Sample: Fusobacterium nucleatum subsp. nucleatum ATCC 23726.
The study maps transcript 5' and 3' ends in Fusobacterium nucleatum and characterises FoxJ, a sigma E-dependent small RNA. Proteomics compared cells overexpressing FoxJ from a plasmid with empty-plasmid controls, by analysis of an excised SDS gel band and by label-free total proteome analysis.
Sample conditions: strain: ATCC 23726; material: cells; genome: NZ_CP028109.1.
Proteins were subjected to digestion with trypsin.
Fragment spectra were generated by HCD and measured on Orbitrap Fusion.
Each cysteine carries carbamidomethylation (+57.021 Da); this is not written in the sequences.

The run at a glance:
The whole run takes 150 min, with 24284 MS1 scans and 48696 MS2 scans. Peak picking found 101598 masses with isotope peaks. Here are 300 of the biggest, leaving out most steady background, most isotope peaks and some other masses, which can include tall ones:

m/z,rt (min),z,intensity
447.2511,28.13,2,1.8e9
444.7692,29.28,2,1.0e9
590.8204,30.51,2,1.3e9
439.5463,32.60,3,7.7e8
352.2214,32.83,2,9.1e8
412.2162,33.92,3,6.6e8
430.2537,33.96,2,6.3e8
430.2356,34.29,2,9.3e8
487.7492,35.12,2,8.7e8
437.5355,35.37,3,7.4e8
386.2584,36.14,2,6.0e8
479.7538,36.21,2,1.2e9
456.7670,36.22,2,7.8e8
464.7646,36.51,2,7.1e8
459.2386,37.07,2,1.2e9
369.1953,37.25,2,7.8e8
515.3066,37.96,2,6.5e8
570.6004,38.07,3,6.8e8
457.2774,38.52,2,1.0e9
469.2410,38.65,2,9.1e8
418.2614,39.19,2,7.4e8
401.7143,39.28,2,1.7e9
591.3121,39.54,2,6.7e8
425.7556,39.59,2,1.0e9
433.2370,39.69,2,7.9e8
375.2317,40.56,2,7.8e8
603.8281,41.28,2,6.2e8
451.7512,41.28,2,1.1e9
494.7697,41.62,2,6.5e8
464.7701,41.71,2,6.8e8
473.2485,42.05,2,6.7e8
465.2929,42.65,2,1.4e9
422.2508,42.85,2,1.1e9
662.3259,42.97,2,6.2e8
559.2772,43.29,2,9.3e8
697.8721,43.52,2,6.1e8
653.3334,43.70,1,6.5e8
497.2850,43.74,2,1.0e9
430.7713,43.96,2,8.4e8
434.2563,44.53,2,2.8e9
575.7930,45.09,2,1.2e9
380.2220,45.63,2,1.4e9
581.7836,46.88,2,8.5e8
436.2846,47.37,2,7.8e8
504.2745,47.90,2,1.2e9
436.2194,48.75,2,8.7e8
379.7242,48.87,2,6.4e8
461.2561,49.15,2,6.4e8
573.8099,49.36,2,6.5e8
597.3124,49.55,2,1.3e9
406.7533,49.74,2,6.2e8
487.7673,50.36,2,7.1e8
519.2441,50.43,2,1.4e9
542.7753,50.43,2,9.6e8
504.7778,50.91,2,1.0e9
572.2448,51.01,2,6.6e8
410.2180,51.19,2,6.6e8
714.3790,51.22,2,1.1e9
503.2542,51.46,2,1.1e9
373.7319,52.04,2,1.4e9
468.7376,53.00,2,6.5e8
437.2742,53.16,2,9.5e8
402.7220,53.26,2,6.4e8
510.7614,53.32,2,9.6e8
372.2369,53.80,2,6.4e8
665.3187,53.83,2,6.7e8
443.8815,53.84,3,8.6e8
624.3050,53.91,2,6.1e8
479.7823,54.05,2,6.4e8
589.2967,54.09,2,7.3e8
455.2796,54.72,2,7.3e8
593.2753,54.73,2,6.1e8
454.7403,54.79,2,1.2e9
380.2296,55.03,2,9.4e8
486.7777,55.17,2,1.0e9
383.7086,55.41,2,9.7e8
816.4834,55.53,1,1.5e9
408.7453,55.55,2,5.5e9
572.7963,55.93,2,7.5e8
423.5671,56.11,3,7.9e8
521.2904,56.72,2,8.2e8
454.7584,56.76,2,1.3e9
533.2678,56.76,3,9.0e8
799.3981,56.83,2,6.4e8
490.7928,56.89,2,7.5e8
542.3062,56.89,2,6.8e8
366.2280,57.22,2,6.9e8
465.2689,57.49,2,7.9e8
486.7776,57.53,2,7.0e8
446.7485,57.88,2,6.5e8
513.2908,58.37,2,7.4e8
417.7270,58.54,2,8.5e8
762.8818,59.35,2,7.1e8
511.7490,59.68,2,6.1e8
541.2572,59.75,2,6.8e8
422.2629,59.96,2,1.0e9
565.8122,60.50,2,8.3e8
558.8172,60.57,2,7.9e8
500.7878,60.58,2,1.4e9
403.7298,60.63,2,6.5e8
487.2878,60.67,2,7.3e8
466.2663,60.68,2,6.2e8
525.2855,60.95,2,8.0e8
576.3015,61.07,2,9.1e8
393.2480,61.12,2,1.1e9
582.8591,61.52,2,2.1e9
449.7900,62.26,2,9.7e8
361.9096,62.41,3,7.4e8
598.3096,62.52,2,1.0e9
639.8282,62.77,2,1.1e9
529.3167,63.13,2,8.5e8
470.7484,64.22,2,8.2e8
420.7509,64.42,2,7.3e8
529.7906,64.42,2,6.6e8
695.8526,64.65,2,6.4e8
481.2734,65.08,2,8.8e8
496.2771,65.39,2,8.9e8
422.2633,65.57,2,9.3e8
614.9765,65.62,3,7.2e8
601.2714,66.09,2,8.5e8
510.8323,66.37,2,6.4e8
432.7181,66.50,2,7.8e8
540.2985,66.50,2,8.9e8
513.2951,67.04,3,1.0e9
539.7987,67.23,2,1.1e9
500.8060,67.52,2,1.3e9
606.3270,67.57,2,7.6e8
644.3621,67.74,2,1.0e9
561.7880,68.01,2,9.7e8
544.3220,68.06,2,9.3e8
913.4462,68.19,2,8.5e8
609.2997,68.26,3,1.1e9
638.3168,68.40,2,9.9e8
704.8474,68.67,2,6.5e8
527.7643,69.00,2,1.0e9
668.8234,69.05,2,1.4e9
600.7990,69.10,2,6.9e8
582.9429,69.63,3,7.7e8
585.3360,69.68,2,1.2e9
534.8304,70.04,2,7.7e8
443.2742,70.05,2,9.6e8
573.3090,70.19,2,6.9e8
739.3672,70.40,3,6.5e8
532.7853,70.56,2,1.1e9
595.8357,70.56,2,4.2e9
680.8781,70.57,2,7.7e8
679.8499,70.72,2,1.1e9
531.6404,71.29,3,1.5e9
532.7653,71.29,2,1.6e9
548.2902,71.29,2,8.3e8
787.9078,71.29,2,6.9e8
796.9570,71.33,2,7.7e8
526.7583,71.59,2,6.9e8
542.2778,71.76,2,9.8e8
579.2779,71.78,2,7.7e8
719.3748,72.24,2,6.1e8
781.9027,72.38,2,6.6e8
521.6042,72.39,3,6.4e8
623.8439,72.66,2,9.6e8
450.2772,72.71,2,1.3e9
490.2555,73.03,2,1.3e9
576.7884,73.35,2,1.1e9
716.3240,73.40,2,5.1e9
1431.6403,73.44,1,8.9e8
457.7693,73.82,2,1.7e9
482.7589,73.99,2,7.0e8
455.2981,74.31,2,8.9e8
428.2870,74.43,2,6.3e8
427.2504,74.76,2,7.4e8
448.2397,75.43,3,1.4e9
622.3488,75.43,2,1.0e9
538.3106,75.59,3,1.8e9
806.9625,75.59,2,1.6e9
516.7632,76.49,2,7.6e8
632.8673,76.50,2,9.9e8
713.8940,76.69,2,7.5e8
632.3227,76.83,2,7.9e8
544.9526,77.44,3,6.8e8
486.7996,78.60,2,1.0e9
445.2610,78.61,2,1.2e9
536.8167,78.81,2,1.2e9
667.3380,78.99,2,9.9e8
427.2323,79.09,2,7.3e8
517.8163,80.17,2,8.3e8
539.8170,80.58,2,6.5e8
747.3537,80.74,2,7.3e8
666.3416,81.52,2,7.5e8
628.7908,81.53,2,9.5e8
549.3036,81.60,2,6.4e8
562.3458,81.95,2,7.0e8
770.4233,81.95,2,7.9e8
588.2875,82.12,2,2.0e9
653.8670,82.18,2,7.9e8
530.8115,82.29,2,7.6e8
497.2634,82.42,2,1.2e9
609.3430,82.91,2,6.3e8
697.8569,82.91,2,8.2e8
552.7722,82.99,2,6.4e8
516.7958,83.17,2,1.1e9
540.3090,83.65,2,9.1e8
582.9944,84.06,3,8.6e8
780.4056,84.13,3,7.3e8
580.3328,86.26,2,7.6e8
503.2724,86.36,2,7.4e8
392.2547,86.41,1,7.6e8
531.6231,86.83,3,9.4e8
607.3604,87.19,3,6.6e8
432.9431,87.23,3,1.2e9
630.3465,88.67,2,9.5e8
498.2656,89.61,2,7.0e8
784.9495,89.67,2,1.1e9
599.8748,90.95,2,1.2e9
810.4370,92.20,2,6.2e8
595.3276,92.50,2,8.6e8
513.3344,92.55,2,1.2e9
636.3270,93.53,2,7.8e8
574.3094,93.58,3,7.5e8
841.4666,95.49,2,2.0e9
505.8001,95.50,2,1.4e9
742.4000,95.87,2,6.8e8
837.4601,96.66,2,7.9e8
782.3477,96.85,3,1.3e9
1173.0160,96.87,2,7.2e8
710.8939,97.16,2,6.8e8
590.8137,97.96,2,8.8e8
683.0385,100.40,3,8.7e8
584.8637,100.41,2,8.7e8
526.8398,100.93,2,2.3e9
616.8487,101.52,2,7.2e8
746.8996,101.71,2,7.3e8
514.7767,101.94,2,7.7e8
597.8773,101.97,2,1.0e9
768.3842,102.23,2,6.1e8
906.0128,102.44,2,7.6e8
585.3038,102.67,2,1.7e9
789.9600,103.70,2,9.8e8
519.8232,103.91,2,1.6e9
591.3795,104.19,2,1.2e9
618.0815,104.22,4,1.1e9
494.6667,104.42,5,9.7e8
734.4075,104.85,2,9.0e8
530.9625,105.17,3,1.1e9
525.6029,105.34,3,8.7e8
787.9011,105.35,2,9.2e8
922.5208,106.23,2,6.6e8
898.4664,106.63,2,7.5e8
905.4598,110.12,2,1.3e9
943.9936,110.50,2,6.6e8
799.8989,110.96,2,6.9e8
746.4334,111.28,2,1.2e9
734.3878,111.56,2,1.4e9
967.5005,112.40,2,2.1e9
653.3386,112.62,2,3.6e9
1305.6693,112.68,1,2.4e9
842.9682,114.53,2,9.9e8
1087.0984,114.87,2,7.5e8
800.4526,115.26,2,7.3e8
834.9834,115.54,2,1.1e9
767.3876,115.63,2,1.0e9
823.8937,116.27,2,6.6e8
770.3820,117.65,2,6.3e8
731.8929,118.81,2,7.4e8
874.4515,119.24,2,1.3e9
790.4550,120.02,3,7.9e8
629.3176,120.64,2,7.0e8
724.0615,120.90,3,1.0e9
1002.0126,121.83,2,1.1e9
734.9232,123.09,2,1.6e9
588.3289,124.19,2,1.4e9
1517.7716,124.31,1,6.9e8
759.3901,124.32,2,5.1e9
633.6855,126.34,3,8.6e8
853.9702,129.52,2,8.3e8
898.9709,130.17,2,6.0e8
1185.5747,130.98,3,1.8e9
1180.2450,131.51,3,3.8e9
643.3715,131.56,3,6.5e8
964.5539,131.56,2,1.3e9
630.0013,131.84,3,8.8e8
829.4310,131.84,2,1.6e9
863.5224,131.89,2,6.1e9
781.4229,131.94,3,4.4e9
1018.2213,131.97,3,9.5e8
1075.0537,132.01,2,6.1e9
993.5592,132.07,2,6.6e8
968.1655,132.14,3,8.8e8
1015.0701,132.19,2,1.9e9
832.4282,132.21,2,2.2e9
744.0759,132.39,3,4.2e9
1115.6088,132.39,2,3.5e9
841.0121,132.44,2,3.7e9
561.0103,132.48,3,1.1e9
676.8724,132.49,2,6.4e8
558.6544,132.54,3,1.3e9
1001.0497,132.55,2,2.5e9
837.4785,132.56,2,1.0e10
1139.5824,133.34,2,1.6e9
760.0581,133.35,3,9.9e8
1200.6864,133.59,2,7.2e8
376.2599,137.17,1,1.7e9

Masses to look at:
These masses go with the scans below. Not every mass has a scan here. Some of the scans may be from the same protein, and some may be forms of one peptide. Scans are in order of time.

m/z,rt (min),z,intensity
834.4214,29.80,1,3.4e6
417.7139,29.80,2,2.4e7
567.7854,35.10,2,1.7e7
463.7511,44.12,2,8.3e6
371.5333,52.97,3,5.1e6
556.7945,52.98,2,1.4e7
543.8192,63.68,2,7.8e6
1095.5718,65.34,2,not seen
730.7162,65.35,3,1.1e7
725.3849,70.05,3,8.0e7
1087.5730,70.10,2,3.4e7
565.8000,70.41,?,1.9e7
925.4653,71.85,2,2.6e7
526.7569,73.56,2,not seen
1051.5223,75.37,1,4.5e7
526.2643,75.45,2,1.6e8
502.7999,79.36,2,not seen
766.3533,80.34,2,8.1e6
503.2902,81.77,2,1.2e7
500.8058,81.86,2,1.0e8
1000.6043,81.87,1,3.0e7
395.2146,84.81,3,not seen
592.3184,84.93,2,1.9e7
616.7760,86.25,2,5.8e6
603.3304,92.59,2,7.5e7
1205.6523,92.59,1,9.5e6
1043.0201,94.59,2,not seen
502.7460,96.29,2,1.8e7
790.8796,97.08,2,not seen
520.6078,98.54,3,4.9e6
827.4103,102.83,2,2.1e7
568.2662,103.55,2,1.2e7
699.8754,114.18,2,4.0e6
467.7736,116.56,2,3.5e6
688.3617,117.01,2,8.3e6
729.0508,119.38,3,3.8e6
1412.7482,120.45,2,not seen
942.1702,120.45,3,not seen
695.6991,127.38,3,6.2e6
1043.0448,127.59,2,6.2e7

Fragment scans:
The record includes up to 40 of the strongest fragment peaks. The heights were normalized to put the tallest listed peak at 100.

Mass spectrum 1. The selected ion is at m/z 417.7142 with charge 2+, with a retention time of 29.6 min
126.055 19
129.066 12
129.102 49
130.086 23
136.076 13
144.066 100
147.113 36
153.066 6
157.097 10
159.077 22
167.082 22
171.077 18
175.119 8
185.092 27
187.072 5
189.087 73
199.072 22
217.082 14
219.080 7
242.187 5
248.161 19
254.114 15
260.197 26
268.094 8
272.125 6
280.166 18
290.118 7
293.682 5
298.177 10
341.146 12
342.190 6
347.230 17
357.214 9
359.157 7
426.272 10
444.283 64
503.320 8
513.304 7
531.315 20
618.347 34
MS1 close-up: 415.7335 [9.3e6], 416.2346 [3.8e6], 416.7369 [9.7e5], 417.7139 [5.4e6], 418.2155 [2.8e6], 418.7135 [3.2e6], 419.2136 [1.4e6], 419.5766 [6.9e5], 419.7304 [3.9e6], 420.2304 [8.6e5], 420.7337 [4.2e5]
What each peak is:
mz,ion
129.102,y1-H2O
130.086,y1-NH3
147.113,y1
157.097,SP-CO internal
167.082,SP-H2O internal
185.092,SP internal
189.087,a2
199.072,b2-H2O
217.082,b2
242.187,y2-H2O
254.114,SSP-H2O internal
260.197,y2
272.125,SSP internal
280.166,PSL-H2O internal
298.177,PSL internal
347.230,y3
359.157,SSPS internal
426.272,y4-H2O
444.283,y4
513.304,y5-H2O
531.315,y5
618.347,y6
Best candidate: DTSSPSLK
How sure: 99%
From: Lipoprotein (HMPREF0397_1916, D5RFD1)

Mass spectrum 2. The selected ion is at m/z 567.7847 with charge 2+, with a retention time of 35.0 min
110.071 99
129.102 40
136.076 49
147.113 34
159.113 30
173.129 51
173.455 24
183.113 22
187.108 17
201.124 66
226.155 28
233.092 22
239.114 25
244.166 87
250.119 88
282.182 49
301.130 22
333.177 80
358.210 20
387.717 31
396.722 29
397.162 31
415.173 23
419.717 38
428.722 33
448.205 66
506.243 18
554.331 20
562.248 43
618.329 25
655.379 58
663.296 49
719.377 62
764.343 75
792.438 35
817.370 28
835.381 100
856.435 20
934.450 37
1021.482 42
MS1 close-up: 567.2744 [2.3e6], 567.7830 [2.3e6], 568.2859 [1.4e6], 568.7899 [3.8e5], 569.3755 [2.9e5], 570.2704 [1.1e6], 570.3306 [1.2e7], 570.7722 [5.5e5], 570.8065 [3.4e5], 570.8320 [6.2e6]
What each peak is:
mz,ion
129.102,y1-H2O
147.113,y1
159.113,SV-CO internal
173.129,a2
183.113,b2-H2O
187.108,SV internal
201.124,b2
282.182,b3-H2O
333.177,y3
448.205,y4
562.248,y5
663.296,y6
764.343,y7
817.370,y8-H2O
835.381,y8
934.450,y9
1021.482,y10
Best candidate: ISVATTNN[+0.9840]GEK
How sure: 98%
From: HutD-family protein (HMPREF0397_2037, D5RFQ2)

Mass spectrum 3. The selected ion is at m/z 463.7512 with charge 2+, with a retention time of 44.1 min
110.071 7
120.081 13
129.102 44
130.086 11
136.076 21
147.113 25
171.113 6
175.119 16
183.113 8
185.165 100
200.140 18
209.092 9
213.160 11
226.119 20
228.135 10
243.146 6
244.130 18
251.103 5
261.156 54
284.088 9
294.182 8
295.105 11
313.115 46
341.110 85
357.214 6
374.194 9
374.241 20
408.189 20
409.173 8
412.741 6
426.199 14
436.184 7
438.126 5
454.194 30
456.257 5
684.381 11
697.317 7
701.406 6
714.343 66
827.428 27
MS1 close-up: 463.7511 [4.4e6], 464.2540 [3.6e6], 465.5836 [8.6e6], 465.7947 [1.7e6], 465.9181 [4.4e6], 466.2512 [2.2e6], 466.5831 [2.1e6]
What each peak is:
mz,ion
129.102,y1-H2O
130.086,y1-NH3
147.113,y1
243.146,y2-H2O
244.130,y2-NH3
261.156,y2
313.115,a3
341.110,b3
357.214,y3-NH3
374.241,y3
Best candidate: [-17.0265]-QNDVILNK
How sure: 90%
From: Site-specific DNA-methyltransferase (DNF10_08835, A0A323TVX0)

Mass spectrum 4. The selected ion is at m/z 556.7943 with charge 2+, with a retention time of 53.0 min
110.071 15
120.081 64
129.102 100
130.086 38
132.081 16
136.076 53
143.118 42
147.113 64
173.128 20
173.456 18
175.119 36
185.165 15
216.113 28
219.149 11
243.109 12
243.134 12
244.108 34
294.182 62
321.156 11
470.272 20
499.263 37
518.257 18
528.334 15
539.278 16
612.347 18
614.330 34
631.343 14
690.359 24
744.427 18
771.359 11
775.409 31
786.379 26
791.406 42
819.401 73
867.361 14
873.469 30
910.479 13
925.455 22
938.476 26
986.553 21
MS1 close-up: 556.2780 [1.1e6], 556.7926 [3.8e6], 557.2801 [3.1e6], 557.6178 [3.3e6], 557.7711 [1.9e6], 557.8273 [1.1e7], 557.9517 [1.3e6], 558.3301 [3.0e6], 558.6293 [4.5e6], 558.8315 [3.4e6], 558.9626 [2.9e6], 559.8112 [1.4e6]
What each peak is:
mz,ion
136.076,Y immonium
143.118,a2
175.119,y1
321.156,y2-NH3
499.263,b5
612.347,b6
614.330,y4
775.409,b7
786.379,y6
910.479,a8
925.455,y7-NH3
938.476,b8
Best candidate: GIRGDLYYR
How sure: 99%
From: HutD-family protein (HMPREF0397_2037, D5RFQ2)

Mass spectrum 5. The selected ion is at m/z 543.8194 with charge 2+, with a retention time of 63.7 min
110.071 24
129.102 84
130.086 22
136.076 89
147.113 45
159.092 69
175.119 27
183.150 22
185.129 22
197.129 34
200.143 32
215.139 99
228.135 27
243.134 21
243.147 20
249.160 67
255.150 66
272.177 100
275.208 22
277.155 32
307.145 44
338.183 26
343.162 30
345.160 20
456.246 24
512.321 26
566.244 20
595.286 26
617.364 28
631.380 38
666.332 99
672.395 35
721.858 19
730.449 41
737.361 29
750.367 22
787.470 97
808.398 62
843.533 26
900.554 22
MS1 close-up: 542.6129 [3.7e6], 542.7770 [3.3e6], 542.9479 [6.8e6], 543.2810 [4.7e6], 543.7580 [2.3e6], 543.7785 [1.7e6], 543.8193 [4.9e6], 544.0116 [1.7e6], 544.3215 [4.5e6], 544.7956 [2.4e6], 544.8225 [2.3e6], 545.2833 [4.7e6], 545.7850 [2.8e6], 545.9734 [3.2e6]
What each peak is:
mz,ion
129.102,y1-H2O
130.086,y1-NH3
147.113,y1
159.092,W immonium
243.147,GGK internal
272.177,a2
631.380,y6
730.449,y7
787.470,y8
900.554,y9
Best candidate: WLGVGGKLEK
How sure: 99%
From: Putative mutator MutT protein (HMPREF0397_2050, D5RFR5)

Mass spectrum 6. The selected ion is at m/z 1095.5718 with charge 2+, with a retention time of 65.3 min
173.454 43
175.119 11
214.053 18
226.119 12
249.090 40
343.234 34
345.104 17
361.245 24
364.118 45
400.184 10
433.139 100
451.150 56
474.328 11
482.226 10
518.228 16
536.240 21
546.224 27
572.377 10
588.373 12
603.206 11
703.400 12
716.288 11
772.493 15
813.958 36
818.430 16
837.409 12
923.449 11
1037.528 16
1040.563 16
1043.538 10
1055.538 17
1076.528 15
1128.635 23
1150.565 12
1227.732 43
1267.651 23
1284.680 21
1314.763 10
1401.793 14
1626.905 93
What each peak is:
mz,ion
226.119,PGA internal
249.090,b2
343.234,y3
364.118,b3
400.184,PGASS internal
433.139,b4-H2O
451.150,b4
546.224,b5-H2O
572.377,y5
772.493,y7
813.958,y17(2+)
1227.732,y12
1314.763,y13
1401.793,y14
1626.905,y17
Best candidate: TM[+15.9949]DSIPGASSPASSITVTKPVK
How sure: 90%
From: Lipoprotein (HMPREF0397_1916, D5RFD1)

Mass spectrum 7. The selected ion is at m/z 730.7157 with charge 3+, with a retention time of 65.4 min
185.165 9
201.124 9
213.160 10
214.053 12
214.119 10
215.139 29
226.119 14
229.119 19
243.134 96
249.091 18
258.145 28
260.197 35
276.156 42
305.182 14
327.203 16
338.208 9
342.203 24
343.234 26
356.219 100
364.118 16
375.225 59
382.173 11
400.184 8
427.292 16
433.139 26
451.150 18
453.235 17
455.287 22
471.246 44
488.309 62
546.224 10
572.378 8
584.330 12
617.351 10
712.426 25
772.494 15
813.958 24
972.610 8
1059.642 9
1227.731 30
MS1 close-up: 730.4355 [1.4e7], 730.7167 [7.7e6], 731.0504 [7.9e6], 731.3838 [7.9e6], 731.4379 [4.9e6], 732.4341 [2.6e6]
The same neutral mass as scan 6, in a different charge state and at about the same time. Shared peaks include scan 6's b2, b3, b4, y3, y5, y7, y12 and y17(2+).
What each peak is:
mz,ion
226.119,PGA internal
249.091,b2
327.203,TKP internal
343.234,y3
364.118,b3
400.184,PGASS internal
433.139,b4-H2O
451.150,b4
546.224,b5-H2O
572.378,y5
772.494,y7
813.958,y17(2+)
972.610,y9
1059.642,y10
1227.731,y12
Best candidate: TM[+15.9949]DSIPGASSPASSITVTKPVK
How sure: 90%
From: Lipoprotein (HMPREF0397_1916, D5RFD1)

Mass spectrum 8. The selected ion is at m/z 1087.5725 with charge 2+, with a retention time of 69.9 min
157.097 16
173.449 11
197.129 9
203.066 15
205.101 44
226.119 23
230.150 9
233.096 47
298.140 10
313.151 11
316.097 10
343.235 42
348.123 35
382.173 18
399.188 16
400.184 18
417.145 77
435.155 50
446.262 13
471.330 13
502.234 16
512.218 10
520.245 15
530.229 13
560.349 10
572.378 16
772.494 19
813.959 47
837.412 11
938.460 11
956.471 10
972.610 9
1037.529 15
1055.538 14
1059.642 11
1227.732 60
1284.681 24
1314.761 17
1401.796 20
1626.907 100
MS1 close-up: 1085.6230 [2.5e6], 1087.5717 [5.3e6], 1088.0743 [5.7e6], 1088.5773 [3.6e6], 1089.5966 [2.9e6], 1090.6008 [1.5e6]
Compared with scan 7, the neutral mass is about 15.99 Da lighter. The peaks in common include scan 7's y3, y5, y7, y9, y10, y12 and y17(2+). Shifted by that mass: that scan's b2 to 233.096, b3 to 348.123, b4 to 435.155.
What each peak is:
mz,ion
197.129,PV internal
203.066,DS internal
205.101,a2
226.119,PGA internal
230.150,TK internal
233.096,b2
313.151,PGAS internal
343.235,y3
348.123,b3
400.184,PGASS internal
417.145,b4-H2O
435.155,b4
471.330,y4
530.229,b5-H2O
572.378,y5
772.494,y7
813.959,y17(2+)
956.471,b20-NH3(2+)
972.610,y9
1059.642,y10
1227.732,y12
1314.761,y13
1401.796,y14
1626.907,y17
Best candidate: TMDSIPGASSPASSITVTKPVK
How sure: 99%
From: Lipoprotein (HMPREF0397_1916, D5RFD1)

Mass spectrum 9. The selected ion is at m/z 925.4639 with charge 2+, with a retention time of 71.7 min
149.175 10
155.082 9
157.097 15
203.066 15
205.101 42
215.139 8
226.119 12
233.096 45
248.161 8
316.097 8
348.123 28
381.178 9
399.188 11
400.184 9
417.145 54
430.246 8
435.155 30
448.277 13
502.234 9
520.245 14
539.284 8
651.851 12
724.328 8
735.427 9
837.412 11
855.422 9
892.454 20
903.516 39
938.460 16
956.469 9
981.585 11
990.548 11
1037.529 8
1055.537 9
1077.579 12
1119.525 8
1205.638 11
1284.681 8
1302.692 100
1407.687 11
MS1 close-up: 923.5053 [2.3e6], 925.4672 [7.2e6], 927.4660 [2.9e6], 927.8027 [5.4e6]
Relative to scan 8, this peptide measures about 324.22 Da lighter. The peaks in common include scan 8's b2, b3 and b4. Moved by the same mass: scan 8's y5 to 248.161 (y2 here), y7 to 448.277 (y4 here), y10 to 735.427 (y7 here), y12 to 903.516 (y9 here), y13 to 990.548 (y10 here).
What each peak is:
mz,ion
155.082,PG internal
203.066,DS internal
205.101,a2
215.139,IT internal
226.119,PGA internal
233.096,b2
248.161,y2
348.123,b3
400.184,PGASS internal
417.145,b4-H2O
435.155,b4
448.277,y4
651.851,y14(2+)
735.427,y7
903.516,y9
990.548,y10
1077.579,y11
1205.638,y13
1284.681,y14-H2O
1302.692,y14
Best candidate: TMDSIPGASSPASSITVTK
How sure: 99%
From: Lipoprotein (HMPREF0397_1916, D5RFD1)

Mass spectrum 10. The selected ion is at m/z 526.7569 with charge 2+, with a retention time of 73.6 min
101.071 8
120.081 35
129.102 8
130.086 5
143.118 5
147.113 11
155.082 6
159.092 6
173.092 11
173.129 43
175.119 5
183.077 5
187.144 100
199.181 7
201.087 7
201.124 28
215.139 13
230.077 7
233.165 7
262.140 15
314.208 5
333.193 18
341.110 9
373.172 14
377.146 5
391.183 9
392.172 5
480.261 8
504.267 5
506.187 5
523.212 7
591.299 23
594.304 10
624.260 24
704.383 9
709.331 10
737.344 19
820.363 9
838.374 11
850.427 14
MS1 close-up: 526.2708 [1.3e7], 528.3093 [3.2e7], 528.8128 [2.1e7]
What each peak is:
mz,ion
120.081,F immonium
129.102,y1-H2O
130.086,y1-NH3
147.113,y1
159.092,W immonium
187.144,a2
215.139,b2
230.077,N[+0.9840]N internal
333.193,y2
377.146,N[+0.9840]NF internal
480.261,y3
506.187,EN[+0.9840]NF internal
594.304,y4
709.331,y5
820.363,y6-H2O
838.374,y6
Best candidate: TLEN[+0.9840]NFWK
How sure: 95%
From: Lipoprotein (HMPREF0397_1916, D5RFD1)

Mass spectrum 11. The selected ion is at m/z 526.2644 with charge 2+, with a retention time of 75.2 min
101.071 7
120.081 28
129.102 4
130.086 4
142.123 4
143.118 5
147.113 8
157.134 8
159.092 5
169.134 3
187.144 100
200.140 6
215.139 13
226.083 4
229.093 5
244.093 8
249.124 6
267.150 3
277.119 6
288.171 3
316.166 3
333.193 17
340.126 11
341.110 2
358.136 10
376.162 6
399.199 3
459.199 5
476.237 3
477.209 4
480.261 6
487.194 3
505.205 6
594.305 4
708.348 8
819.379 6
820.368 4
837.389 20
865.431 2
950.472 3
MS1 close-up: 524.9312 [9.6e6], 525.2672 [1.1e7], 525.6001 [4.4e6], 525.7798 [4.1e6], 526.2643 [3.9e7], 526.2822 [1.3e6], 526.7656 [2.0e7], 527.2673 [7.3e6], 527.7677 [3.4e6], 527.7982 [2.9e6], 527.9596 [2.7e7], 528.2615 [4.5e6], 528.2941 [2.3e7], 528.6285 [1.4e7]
Against scan 10, this peptide measures about 0.98 Da lighter. The peaks in common include scan 10's b2, y1, y2, y3 and y4. Shifted by that mass: that scan's y5 to 708.348, y6 to 837.389.
What each peak is:
mz,ion
120.081,F immonium
129.102,y1-H2O
130.086,y1-NH3
147.113,y1
159.092,W immonium
187.144,a2
215.139,b2
226.083,EN-H2O internal
229.093,NN internal
244.093,EN internal
316.166,y2-NH3
333.193,y2
340.126,ENN-H2O internal
358.136,ENN internal
376.162,NNF internal
480.261,y3
505.205,ENNF internal
594.305,y4
708.348,y5
819.379,y6-H2O
820.368,y6-NH3
837.389,y6
950.472,y7
Best candidate: TLENNFWK
How sure: 99%
From: Lipoprotein (HMPREF0397_1916, D5RFD1)

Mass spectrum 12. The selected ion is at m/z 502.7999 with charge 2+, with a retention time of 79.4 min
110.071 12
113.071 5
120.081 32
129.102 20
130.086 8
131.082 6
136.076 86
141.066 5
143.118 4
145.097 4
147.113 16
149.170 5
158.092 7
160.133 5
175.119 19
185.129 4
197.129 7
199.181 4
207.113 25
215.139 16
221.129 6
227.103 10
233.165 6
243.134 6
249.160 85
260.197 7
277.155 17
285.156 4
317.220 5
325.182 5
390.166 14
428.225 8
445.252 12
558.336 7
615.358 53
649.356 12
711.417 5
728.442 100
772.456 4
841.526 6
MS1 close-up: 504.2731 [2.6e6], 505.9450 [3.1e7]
What each peak is:
mz,ion
136.076,Y immonium
158.092,y1-NH3
175.119,y1
249.160,a2
277.155,b2
285.156,GIN internal
428.225,y4-NH3
445.252,y4
558.336,y5
615.358,y6
711.417,y7-NH3
728.442,y7
841.526,y8
Best candidate: YILGINGVR
How sure: 99%
From: FtsX extracellular domain-containing protein (HMPREF0397_1429, D5RDZ4)

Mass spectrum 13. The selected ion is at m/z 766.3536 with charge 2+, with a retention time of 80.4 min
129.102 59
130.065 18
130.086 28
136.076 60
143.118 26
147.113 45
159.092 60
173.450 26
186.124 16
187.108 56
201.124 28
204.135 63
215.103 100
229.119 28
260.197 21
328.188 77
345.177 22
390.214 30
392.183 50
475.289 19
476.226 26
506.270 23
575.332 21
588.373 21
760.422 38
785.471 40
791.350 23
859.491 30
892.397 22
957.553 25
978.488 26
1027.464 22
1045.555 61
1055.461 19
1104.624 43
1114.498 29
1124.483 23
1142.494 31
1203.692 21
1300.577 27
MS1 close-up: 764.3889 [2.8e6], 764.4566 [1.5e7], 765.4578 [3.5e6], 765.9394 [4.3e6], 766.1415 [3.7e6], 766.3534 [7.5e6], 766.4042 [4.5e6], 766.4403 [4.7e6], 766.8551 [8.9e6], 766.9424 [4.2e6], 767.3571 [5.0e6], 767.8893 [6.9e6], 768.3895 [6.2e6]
What each peak is:
mz,ion
129.102,y1-H2O
130.086,y1-NH3
136.076,Y immonium
147.113,y1
159.092,W immonium
186.124,y2-H2O
187.108,y2-NH3
204.135,y2
390.214,y3
476.226,b4
791.350,b6
892.397,b7
1027.464,a8
1055.461,b8
1114.498,a9
1124.483,b9-H2O
1142.494,b9
Best candidate: FRGDWETYSWGK
How sure: 99%
From: HutD-family protein (HMPREF0397_2037, D5RFQ2)
Apparently also in the isolation window: DVIVFATPLHYKK (2+, m/z 765.94): b2 215.103, b3 328.188, y4 575.332, y6 785.471, y8 957.553, y9 1104.624, y10 1203.692

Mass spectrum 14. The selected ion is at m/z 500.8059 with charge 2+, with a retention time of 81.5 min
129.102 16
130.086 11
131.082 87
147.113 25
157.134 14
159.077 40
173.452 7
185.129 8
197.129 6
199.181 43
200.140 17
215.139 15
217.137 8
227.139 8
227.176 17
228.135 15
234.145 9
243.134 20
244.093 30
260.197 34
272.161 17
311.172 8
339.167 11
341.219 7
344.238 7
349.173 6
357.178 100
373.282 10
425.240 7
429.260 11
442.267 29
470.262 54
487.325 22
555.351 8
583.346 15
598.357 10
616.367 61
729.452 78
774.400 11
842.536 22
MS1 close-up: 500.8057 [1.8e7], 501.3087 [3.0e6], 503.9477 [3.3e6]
What each peak is:
mz,ion
129.102,y1-H2O
130.086,y1-NH3
131.082,a2
147.113,y1
157.134,AI-CO internal
159.077,b2
185.129,AI internal
199.181,II-CO internal
200.140,NI-CO internal
215.139,IE-CO internal
227.176,II internal
228.135,NI internal
243.134,IE internal
244.093,EN internal
260.197,y2
272.161,b3
339.167,IEN-H2O internal
341.219,NII internal
357.178,IEN internal
373.282,y3
470.262,IIEN internal
487.325,y4
598.357,y5-H2O
616.367,y5
729.452,y6
842.536,y7
Best candidate: SAIIENIIK
How sure: 99%
From: Lipoprotein (HMPREF0397_1916, D5RFD1)

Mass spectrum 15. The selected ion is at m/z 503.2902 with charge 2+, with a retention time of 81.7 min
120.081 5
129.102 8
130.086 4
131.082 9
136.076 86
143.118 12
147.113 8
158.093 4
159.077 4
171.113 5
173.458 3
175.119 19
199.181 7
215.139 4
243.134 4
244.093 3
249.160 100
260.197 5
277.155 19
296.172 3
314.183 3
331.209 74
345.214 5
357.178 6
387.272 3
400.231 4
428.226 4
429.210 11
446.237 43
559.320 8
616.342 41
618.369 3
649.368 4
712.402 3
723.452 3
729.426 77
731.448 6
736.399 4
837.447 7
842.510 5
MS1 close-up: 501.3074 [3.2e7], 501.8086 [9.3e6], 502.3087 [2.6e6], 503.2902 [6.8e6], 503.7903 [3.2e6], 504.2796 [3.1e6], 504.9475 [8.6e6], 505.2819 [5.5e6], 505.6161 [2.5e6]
What each peak is:
mz,ion
136.076,Y immonium
143.118,LG-CO internal
158.093,y1-NH3
171.113,LG internal
175.119,y1
249.160,a2
277.155,b2
314.183,y3-NH3
331.209,y3
428.226,y4-H2O
429.210,y4-NH3
446.237,y4
559.320,y5
616.342,y6
712.402,y7-NH3
729.426,y7
842.510,y8
Best candidate: YILGIDGVR
How sure: 99%
From: FtsX extracellular domain-containing protein (HMPREF0397_1429, D5RDZ4) (or a close relative)

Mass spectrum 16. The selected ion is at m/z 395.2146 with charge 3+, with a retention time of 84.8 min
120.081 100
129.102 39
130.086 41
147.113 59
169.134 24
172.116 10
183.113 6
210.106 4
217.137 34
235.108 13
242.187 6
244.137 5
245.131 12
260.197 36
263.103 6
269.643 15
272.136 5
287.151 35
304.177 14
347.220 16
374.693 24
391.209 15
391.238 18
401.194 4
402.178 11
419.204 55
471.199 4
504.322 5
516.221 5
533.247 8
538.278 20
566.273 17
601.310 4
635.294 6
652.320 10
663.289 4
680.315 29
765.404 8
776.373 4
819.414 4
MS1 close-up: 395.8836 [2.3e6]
What each peak is:
mz,ion
120.081,F immonium
129.102,y1-H2O
130.086,y1-NH3
147.113,y1
210.106,b3(2+)
217.137,LM-CO internal
235.108,DF-CO internal
242.187,y2-H2O
245.131,LM internal
260.197,y2
263.103,DF internal
272.136,RD internal
287.151,b2-NH3
304.177,b2
391.209,a3
391.238,y3
401.194,b3-H2O
402.178,b3-NH3
419.204,b3
504.322,y4
533.247,RDFN internal
538.278,a4
566.273,b4
652.320,a5
663.289,b5-NH3
680.315,b5
776.373,b6-NH3
Best candidate: FRDFNLMLK
How sure: 99%
From: HutD-family protein (HMPREF0397_2037, D5RFQ2)

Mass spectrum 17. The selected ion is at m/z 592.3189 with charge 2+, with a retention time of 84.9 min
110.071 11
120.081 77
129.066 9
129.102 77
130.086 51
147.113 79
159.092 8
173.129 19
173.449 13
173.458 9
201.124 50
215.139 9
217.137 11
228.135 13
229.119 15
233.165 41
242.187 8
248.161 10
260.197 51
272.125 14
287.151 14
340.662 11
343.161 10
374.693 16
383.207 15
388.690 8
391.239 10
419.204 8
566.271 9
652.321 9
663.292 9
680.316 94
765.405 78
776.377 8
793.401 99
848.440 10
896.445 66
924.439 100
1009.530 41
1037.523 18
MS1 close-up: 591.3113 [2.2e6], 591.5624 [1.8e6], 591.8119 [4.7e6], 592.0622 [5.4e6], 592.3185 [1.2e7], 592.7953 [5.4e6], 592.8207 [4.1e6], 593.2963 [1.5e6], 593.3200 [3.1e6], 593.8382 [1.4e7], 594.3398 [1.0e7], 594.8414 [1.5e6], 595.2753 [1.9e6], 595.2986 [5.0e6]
The same neutral mass as scan 16, in a different charge state and at about the same time. Shared peaks include scan 16's b3, b4, b5, y1, y2 and y3.
What each peak is:
mz,ion
120.081,F immonium
129.102,y1-H2O
130.086,y1-NH3
147.113,y1
228.135,NL internal
242.187,y2-H2O
260.197,y2
287.151,b2-NH3
340.662,b5(2+)
388.690,b6-NH3(2+)
391.239,y3
419.204,b3
566.271,b4
652.321,a5
663.292,b5-NH3
680.316,b5
765.405,a6
776.377,b6-NH3
793.401,b6
896.445,a7
924.439,b7
1009.530,a8
1037.523,b8
Best candidate: FRDFNLMLK
How sure: 99%
From: HutD-family protein (HMPREF0397_2037, D5RFQ2)

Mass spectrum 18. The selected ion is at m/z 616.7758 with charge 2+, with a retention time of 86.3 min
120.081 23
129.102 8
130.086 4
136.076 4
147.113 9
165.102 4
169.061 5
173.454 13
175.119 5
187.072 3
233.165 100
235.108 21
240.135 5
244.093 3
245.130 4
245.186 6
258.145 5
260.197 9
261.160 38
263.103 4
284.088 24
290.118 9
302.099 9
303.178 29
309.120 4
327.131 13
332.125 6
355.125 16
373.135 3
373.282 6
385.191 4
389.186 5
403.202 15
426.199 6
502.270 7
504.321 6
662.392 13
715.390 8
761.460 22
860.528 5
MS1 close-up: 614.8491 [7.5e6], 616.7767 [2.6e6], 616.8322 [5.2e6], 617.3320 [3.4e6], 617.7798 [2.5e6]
What each peak is: nothing assigned
Best candidate: unknown
Part of the spectrum fits: EGDAVVSAMLIK (2+, m/z 616.83): y1 147.113, b2 187.072, y2 260.197, b3 302.099, b4 373.135, y3 373.282, y4 504.321, y6 662.392, y7 761.460, y8 860.528

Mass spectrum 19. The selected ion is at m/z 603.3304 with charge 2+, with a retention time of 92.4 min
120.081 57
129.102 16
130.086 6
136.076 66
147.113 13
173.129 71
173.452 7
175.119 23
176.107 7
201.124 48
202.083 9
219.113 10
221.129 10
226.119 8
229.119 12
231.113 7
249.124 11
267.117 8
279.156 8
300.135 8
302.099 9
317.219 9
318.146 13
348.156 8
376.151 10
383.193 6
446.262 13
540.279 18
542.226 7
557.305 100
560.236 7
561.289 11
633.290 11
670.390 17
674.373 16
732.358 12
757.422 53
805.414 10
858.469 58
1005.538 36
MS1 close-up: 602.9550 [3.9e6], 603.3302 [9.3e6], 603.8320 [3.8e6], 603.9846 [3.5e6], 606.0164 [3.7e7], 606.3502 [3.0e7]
What each peak is:
mz,ion
120.081,F immonium
173.129,a2
175.119,y1
201.124,b2
221.129,FT-CO internal
229.119,VE internal
231.113,FT-H2O internal
249.124,FT internal
279.156,y5(2+)
383.193,PGVE internal
540.279,y5-NH3
557.305,y5
670.390,y6
757.422,y7
858.469,y8
1005.538,y9
Best candidate: SLFTSLPGVER
How sure: 99%
From: HutD-family protein (HMPREF0397_2037, D5RFQ2)

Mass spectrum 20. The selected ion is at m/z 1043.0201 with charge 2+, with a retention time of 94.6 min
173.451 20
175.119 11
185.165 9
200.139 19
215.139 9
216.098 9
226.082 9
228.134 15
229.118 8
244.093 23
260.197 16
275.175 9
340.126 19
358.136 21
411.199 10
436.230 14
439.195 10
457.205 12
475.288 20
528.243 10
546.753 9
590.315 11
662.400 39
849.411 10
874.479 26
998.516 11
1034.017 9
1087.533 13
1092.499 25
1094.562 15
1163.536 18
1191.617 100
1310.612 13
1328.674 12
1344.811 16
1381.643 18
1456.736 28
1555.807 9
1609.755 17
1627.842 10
What each peak is: nothing assigned
Best candidate: unknown
Part of the spectrum fits: ENNVAVGAHPGYPDLLGFGR (2+, m/z 1042.02): y1 175.119, b2 244.093, b3 358.136, y4 436.230, b4 457.205, b5 528.243, y6 662.400, y8 874.479, y10 1094.562, y11 1191.617, y12 1328.674, y14 1456.736, y15 1555.807

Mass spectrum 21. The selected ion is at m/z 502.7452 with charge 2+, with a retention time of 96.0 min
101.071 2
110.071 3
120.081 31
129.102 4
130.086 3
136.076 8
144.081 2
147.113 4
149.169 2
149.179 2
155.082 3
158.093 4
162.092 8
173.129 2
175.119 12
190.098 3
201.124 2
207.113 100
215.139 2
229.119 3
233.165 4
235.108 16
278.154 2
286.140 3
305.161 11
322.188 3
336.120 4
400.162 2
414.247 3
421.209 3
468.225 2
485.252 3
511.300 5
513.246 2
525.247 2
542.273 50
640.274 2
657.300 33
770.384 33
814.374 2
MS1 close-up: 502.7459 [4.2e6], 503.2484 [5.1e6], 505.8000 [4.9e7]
What each peak is:
mz,ion
120.081,F immonium
136.076,Y immonium
158.093,y1-NH3
175.119,y1
201.124,LD-CO internal
207.113,a2
229.119,LD internal
235.108,b2
286.140,LDG internal
305.161,y2-NH3
322.188,y2
336.120,DGY internal
468.225,y3-NH3
485.252,y3
525.247,y4-NH3
542.273,y4
640.274,y5-NH3
657.300,y5
770.384,y6
Best candidate: SFLDGYFR
How sure: 99%
From: Putative permease (yieG, D5RAC5)

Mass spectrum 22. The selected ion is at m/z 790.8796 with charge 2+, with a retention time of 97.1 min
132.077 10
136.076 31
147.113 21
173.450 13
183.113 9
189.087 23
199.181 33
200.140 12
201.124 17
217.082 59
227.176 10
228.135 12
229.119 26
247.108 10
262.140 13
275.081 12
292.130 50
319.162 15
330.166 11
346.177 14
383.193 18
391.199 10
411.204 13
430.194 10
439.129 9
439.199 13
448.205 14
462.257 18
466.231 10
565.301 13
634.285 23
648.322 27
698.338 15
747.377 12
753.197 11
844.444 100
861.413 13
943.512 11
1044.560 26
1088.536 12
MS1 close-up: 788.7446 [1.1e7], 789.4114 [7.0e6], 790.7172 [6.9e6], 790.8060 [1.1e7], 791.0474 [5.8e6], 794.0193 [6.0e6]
What each peak is:
mz,ion
136.076,Y immonium
147.113,y1
189.087,a2
217.082,b2
262.140,y2
319.162,y3
330.166,b3
391.199,IYN internal
430.194,y4-H2O
448.205,y4
634.285,y5
861.413,y7
1088.536,y9
Best candidate: SEIYNLNLWEGDK
How sure: 90%
From: Putative mutator MutT protein (HMPREF0397_2050, D5RFR5)
Apparently also in the isolation window: SGFFVTVPVGETVDK (2+, m/z 791.41): b3 292.130, b4 439.199, y4 462.257, y6 648.322, y8 844.444, y9 943.512, y10 1044.560

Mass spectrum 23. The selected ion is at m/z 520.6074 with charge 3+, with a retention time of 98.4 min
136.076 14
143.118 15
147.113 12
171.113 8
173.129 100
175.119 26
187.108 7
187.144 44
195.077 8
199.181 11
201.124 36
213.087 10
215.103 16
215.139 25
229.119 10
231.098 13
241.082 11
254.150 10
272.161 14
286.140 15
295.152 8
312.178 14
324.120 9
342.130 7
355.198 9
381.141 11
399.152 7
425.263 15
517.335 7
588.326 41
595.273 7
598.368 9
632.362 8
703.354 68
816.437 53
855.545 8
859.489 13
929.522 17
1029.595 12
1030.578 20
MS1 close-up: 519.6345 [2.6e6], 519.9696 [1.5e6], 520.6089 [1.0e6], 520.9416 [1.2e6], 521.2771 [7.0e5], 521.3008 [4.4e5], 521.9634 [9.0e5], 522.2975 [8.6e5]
What each peak is:
mz,ion
136.076,Y immonium
143.118,GL-CO internal
171.113,GL internal
175.119,y1
187.144,LT-CO internal
215.139,LT internal
229.119,ID internal
231.098,a2
241.082,b2-H2O
254.150,TGL-H2O internal
272.161,TGL internal
295.152,y2-NH3
312.178,y2
342.130,b3-H2O
399.152,b4-H2O
425.263,y3
588.326,y4
703.354,y5
816.437,y6
929.522,y7
1030.578,y8
Best candidate: EETGLTLIDYIHR
How sure: 99%
From: Putative mutator MutT protein (HMPREF0397_2050, D5RFR5)
Apparently also in the isolation window: SIVDLGLNIDKLEK (3+, m/z 519.63): y1 147.113, b2 201.124, y4 517.335, y5 632.362, y7 859.489, y9 1029.595

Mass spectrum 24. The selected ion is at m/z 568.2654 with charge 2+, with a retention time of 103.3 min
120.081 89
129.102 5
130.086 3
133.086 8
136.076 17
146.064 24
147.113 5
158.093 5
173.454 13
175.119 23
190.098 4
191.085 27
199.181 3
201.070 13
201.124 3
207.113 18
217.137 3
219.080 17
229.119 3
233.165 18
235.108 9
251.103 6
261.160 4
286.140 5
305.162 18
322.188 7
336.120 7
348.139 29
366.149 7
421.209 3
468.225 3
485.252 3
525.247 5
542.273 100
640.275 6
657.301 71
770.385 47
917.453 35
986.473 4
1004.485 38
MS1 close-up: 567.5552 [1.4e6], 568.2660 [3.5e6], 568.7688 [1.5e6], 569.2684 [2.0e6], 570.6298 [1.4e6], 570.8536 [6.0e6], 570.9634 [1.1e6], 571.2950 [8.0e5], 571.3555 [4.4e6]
Relative to scan 21, this peptide measures about 131.04 Da heavier. The peaks in common include scan 21's y1, y2, y3, y4, y5 and y6. Moved by the same mass: that scan's b2 to 366.149 (b3 here).
What each peak is:
mz,ion
120.081,F immonium
136.076,Y immonium
158.093,y1-NH3
175.119,y1
191.085,a2
201.070,b2-H2O
201.124,LD-CO internal
207.113,SF-CO internal
219.080,b2
229.119,LD internal
233.165,FL-CO internal
235.108,SF internal
261.160,FL internal
286.140,LDG internal
305.162,y2-NH3
322.188,y2
336.120,DGY internal
348.139,b3-H2O
366.149,b3
468.225,y3-NH3
485.252,y3
525.247,y4-NH3
542.273,y4
640.275,y5-NH3
657.301,y5
770.385,y6
917.453,y7
986.473,y8-H2O
1004.485,y8
Best candidate: MSFLDGYFR
How sure: 99%
From: Putative permease (yieG, D5RAC5)

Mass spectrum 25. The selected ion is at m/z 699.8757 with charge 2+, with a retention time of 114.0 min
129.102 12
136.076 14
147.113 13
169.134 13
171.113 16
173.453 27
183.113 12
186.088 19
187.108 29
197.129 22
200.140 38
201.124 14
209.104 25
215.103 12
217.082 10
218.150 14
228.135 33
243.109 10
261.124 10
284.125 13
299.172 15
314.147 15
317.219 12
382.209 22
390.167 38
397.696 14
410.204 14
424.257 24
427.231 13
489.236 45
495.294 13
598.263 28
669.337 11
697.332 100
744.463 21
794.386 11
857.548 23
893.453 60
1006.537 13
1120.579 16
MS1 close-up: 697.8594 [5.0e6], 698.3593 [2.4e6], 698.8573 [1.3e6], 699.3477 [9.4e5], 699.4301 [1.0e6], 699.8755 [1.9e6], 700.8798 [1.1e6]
What each peak is:
mz,ion
136.076,Y immonium
209.104,b2
390.167,PYE internal
397.696,b7(2+)
424.257,PVIN internal
489.236,PYEV internal
598.263,b5
669.337,a6
697.332,b6
794.386,b7
893.453,b8
1006.537,b9
1120.579,b10
Best candidate: AHPYEVPVINIF
How sure: 99%
From: Putative mutator MutT protein (HMPREF0397_2050, D5RFR5)

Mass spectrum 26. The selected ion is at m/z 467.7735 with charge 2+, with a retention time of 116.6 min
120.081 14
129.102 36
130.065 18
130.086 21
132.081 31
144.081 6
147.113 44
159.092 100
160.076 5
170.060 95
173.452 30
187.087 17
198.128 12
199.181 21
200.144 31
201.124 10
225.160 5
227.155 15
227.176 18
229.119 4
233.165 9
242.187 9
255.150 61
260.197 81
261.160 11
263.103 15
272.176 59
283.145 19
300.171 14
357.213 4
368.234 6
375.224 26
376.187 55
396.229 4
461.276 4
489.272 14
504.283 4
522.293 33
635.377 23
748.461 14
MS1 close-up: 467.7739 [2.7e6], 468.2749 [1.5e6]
What each peak is:
mz,ion
120.081,F immonium
129.102,y1-H2O
130.086,y1-NH3
147.113,y1
159.092,W immonium
199.181,LI-CO internal
201.124,DL-CO internal
227.176,LI internal
229.119,DL internal
233.165,IF-CO internal
242.187,y2-H2O
260.197,y2
261.160,IF internal
263.103,FD internal
272.176,a2
300.171,b2
357.213,y3-H2O
375.224,y3
376.187,IFD internal
489.272,LIFD internal
504.283,y4-H2O
522.293,y4
635.377,y5
748.461,y6
Best candidate: WLIFDLK
How sure: 99%
From: Uncharacterized protein (HMPREF0397_1773, D5REY8)

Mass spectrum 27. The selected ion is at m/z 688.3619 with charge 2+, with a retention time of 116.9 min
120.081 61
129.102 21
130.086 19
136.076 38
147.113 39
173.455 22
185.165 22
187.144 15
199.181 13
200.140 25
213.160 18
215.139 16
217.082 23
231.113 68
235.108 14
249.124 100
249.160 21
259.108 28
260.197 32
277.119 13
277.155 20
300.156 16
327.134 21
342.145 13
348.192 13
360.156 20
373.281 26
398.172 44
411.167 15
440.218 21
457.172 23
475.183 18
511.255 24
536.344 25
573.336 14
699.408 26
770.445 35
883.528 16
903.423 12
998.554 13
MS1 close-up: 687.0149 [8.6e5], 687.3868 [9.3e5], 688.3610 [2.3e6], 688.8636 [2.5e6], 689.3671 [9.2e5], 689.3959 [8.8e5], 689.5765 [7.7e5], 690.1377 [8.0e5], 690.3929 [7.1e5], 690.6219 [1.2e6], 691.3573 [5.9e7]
What each peak is:
mz,ion
120.081,F immonium
129.102,y1-H2O
130.086,y1-NH3
136.076,Y immonium
147.113,y1
217.082,TD internal
235.108,AY internal
249.124,a2
249.160,YL-CO internal
259.108,b2-H2O
260.197,y2
277.119,b2
277.155,YL internal
300.156,DLA internal
327.134,YY internal
348.192,LAY internal
360.156,b3-H2O
373.281,y3
398.172,AYY internal
440.218,YYL internal
475.183,b4-H2O
511.255,LAYY internal
536.344,y4
699.408,y5
770.445,y6
883.528,y7
998.554,y8
Best candidate: EFTDLAYYLIK
How sure: 99%
From: Putative mutator MutT protein (HMPREF0397_2050, D5RFR5)

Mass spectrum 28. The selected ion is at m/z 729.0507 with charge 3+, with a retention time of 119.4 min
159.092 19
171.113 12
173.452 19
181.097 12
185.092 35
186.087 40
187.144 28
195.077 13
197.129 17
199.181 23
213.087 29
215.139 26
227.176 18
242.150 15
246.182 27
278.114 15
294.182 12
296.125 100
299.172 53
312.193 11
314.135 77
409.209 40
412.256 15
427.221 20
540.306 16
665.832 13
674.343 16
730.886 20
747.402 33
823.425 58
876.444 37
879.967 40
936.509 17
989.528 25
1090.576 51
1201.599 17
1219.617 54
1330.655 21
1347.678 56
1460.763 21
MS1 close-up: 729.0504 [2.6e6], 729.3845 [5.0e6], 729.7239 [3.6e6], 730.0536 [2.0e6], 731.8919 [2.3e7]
What each peak is:
mz,ion
171.113,LG internal
185.092,a2
186.087,GQ internal
187.144,TL-CO internal
195.077,b2-H2O
197.129,TL-H2O internal
199.181,LL-CO internal
213.087,b2
215.139,TL internal
227.176,LL internal
242.150,QI internal
246.182,y2
294.182,PTL-H2O internal
296.125,b3-H2O
299.172,LGQ internal
312.193,PTL internal
314.135,b3
409.209,b4-H2O
412.256,LLGQ internal
427.221,b4
540.306,b5
665.832,y11-NH3(2+)
674.343,y11(2+)
730.886,y12(2+)
747.402,y6
823.425,y14(2+)
876.444,y7
879.967,y15(2+)
936.509,y16(2+)
989.528,y8
1090.576,y9
1201.599,y10-H2O
1219.617,y10
1330.655,y11-NH3
1347.678,y11
1460.763,y12
Best candidate: DPTLLGQIQETIESREEVK
How sure: 99%
From: FtsX extracellular domain-containing protein (HMPREF0397_1429, D5RDZ4)

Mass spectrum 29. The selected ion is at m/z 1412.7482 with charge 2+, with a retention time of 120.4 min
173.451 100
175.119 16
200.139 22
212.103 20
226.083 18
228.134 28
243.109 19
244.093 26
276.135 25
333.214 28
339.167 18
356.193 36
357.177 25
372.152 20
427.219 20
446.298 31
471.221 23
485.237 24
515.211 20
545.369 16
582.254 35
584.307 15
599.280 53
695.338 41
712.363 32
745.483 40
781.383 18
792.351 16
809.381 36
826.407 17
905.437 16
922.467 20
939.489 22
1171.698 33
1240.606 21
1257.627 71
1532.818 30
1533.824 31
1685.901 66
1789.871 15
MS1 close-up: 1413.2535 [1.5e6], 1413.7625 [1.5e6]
What each peak is:
mz,ion
200.139,a2
212.103,NP internal
226.083,NE-H2O internal
228.134,b2
243.109,QN internal
244.093,NE internal
333.214,y3
339.167,b3-NH3
356.193,b3
357.177,NEL internal
372.152,QNE internal
427.219,SIPE internal
446.298,y4
471.221,NELN internal
485.237,LQNE internal
515.211,PESSN internal
545.369,y5
582.254,b5-NH3
599.280,b5
695.338,b6-NH3
712.363,b6
745.483,y7
809.381,b7-NH3
826.407,b7
922.467,b8-NH3
939.489,b8
1171.698,y11
1685.901,y16
Best candidate: NLQNELNISIPESSNPLTDSLVISVK
How sure: 90%
From: FtsX extracellular domain-containing protein (HMPREF0397_1429, D5RDZ4)

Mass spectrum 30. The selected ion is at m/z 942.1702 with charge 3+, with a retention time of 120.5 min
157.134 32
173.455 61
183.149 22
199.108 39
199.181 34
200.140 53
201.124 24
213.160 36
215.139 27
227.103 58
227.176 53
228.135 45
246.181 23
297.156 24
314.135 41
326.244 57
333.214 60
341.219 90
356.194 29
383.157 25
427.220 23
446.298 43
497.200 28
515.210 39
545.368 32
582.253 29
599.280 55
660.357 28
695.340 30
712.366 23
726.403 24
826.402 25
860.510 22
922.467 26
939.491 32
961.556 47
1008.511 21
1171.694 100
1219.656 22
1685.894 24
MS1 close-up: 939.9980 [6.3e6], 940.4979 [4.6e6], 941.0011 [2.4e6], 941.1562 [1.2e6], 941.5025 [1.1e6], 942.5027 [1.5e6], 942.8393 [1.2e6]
Same neutral mass as scan 29, at another charge and at about the same time. The peaks in common include scan 29's b6, b7, b8, y3, y4, y5, y11 and y16.
What each peak is:
mz,ion
199.108,PE-CO internal
200.140,a2
201.124,IS internal
213.160,LV internal
215.139,y4-NH3(2+)
227.103,PE internal
228.135,b2
246.181,y2
314.135,PES internal
326.244,LVI internal
333.214,y3
341.219,LNI internal
356.194,b3
427.220,SIPE internal
446.298,y4
515.210,PESSN internal
545.368,y5
582.253,b5-NH3
599.280,b5
695.340,b6-NH3
712.366,b6
826.402,b7
860.510,y8
922.467,b8-NH3
939.491,b8
961.556,y9
1008.511,b9-H2O
1171.694,y11
1685.894,y16
Best candidate: NLQNELNISIPESSNPLTDSLVISVK
How sure: 99%
From: FtsX extracellular domain-containing protein (HMPREF0397_1429, D5RDZ4)

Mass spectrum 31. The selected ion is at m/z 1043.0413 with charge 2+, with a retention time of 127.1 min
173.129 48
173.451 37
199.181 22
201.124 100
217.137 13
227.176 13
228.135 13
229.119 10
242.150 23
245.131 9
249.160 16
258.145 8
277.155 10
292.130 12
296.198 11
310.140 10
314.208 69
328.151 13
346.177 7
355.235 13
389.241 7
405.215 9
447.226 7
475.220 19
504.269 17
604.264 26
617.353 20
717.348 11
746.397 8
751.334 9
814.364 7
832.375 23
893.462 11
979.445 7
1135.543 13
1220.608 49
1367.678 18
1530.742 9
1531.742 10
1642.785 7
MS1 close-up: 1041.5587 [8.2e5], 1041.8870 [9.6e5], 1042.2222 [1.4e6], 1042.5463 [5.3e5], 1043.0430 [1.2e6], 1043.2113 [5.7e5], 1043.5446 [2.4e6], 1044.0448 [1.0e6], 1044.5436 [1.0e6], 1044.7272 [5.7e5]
What each peak is:
mz,ion
173.129,a2
199.181,LI-CO internal
201.124,b2
227.176,LI internal
229.119,ID internal
242.150,IQ internal
245.131,FP internal
258.145,y2-H2O
292.130,QY internal
296.198,b3-H2O
310.140,PTE-H2O internal
314.208,b3
328.151,PTE internal
346.177,FPT internal
355.235,LIQ internal
389.241,y3
405.215,IQY internal
475.220,FPTE internal
504.269,y4
604.264,PTEFE internal
617.353,y5
717.348,PTEFEI internal
746.397,y6
893.462,y7
1220.608,y10
1367.678,y11
1530.742,y12
1531.742,y12 isotope
Best candidate: TVLIQYFPTEFEIDLEK
How sure: 99%
From: Lipoprotein (HMPREF0397_1916, D5RFD1)

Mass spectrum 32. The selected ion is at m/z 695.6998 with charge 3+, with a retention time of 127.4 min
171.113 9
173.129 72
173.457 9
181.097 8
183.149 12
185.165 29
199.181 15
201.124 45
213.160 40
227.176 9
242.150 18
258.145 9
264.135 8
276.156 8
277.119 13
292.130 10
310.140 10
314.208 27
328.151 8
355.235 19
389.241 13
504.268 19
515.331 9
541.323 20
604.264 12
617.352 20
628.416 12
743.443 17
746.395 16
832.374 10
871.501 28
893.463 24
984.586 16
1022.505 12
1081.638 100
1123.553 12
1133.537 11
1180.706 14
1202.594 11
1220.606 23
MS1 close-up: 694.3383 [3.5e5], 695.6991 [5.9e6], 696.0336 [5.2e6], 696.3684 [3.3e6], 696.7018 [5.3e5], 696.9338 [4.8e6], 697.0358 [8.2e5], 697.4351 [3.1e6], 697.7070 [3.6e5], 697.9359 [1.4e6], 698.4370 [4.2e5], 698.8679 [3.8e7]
Same neutral mass as scan 31, in a different charge state and at about the same time. Shared peaks include that scan's b2, b3, y3, y4, y5, y6, y7 and y10.
What each peak is:
mz,ion
173.129,a2
185.165,VL-CO internal
199.181,LI-CO internal
201.124,b2
213.160,VL internal
227.176,LI internal
242.150,IQ internal
258.145,y2-H2O
264.135,QY-CO internal
276.156,y2
277.119,EF internal
292.130,QY internal
310.140,PTE-H2O internal
314.208,b3
328.151,PTE internal
355.235,LIQ internal
389.241,y3
504.268,y4
604.264,PTEFE internal
617.352,y5
746.395,y6
893.463,y7
1022.505,y8
1123.553,y9
1202.594,y10-H2O
1220.606,y10
Best candidate: TVLIQYFPTEFEIDLEK
How sure: 99%
From: Lipoprotein (HMPREF0397_1916, D5RFD1)

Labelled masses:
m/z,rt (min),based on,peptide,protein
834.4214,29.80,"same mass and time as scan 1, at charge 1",DTSSPSLK,Lipoprotein (D5RFD1)
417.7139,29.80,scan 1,DTSSPSLK,Lipoprotein (D5RFD1)
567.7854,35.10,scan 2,ISVATTNN[+0.9840]GEK,HutD-family protein (D5RFQ2)
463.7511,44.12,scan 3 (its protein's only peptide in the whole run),[-17.0265]-QNDVILNK,Site-specific DNA-methyltransferase (A0A323TVX0) (rests on one peptide)
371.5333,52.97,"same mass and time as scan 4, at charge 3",GIRGDLYYR,HutD-family protein (D5RFQ2)
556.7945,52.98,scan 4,GIRGDLYYR,HutD-family protein (D5RFQ2)
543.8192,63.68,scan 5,WLGVGGKLEK,Putative mutator MutT protein (D5RFR5)
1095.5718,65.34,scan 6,TM[+15.9949]DSIPGASSPASSITVTKPVK,Lipoprotein (D5RFD1)
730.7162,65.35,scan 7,TM[+15.9949]DSIPGASSPASSITVTKPVK,Lipoprotein (D5RFD1)
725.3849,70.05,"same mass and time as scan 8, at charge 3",TMDSIPGASSPASSITVTKPVK,Lipoprotein (D5RFD1)
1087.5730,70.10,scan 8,TMDSIPGASSPASSITVTKPVK,Lipoprotein (D5RFD1)
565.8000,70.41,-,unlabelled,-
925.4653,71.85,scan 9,TMDSIPGASSPASSITVTK,Lipoprotein (D5RFD1)
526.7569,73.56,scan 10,TLEN[+0.9840]NFWK,Lipoprotein (D5RFD1)
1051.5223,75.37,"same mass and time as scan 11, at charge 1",TLENNFWK,Lipoprotein (D5RFD1)
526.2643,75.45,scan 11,TLENNFWK,Lipoprotein (D5RFD1)
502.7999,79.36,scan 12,YILGINGVR,FtsX extracellular domain-containing protein (D5RDZ4)
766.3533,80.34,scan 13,FRGDWETYSWGK,HutD-family protein (D5RFQ2)
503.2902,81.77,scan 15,YILGIDGVR,FtsX extracellular domain-containing protein (D5RDZ4) (or a close relative)
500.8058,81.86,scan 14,SAIIENIIK,Lipoprotein (D5RFD1)
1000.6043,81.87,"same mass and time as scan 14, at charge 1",SAIIENIIK,Lipoprotein (D5RFD1)
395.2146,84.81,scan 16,FRDFNLMLK,HutD-family protein (D5RFQ2)
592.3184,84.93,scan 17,FRDFNLMLK,HutD-family protein (D5RFQ2)
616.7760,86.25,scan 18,unlabelled,-
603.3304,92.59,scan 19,SLFTSLPGVER,HutD-family protein (D5RFQ2)
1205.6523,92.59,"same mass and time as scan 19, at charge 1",SLFTSLPGVER,HutD-family protein (D5RFQ2)
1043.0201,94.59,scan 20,unlabelled,-
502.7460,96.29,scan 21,SFLDGYFR,yieG
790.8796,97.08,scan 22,SEIYNLNLWEGDK,Putative mutator MutT protein (D5RFR5)
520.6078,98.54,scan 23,EETGLTLIDYIHR,Putative mutator MutT protein (D5RFR5)
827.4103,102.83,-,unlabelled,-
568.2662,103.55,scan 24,MSFLDGYFR,yieG
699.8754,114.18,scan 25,AHPYEVPVINIF,Putative mutator MutT protein (D5RFR5)
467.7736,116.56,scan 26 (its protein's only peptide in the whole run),WLIFDLK,Uncharacterized protein (D5REY8) (rests on one peptide)
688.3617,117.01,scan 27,EFTDLAYYLIK,Putative mutator MutT protein (D5RFR5)
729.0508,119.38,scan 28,DPTLLGQIQETIESREEVK,FtsX extracellular domain-containing protein (D5RDZ4)
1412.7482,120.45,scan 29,NLQNELNISIPESSNPLTDSLVISVK,FtsX extracellular domain-containing protein (D5RDZ4)
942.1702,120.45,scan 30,NLQNELNISIPESSNPLTDSLVISVK,FtsX extracellular domain-containing protein (D5RDZ4)
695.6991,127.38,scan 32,TVLIQYFPTEFEIDLEK,Lipoprotein (D5RFD1)
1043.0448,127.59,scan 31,TVLIQYFPTEFEIDLEK,Lipoprotein (D5RFD1)

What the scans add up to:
- Scans 1, 6, 7, 8, 9, 10, 11, 14, 31 and 32: 6 peptides of Lipoprotein (HMPREF0397_1916, D5RFD1). These scans cover residues 35-59, 67-74 and 118-148 of its 148 residues.
- Scans 2, 4, 13, 16, 17 and 19: 5 peptides of HutD-family protein (HMPREF0397_2037, D5RFQ2). These scans cover residues 41-62 and 91-120 of its 184 residues.
- Scans 5, 22, 23, 25 and 27: 5 peptides of Putative mutator MutT protein (HMPREF0397_2050, D5RFR5). These scans cover residues 31-40, 54-66, 107-119, 229-239 and 241-252 of its 252 residues.
- Scans 12, 15, 28, 29 and 30: 4 peptides of FtsX extracellular domain-containing protein (HMPREF0397_1429, D5RDZ4). These scans cover residues 75-83 and 96-140 of its 308 residues. 1 of the peptides could also come from a close relative.
- Scans 21 and 24: 2 peptides of Putative permease (yieG, D5RAC5). These scans cover residues 1-9 of its 430 residues.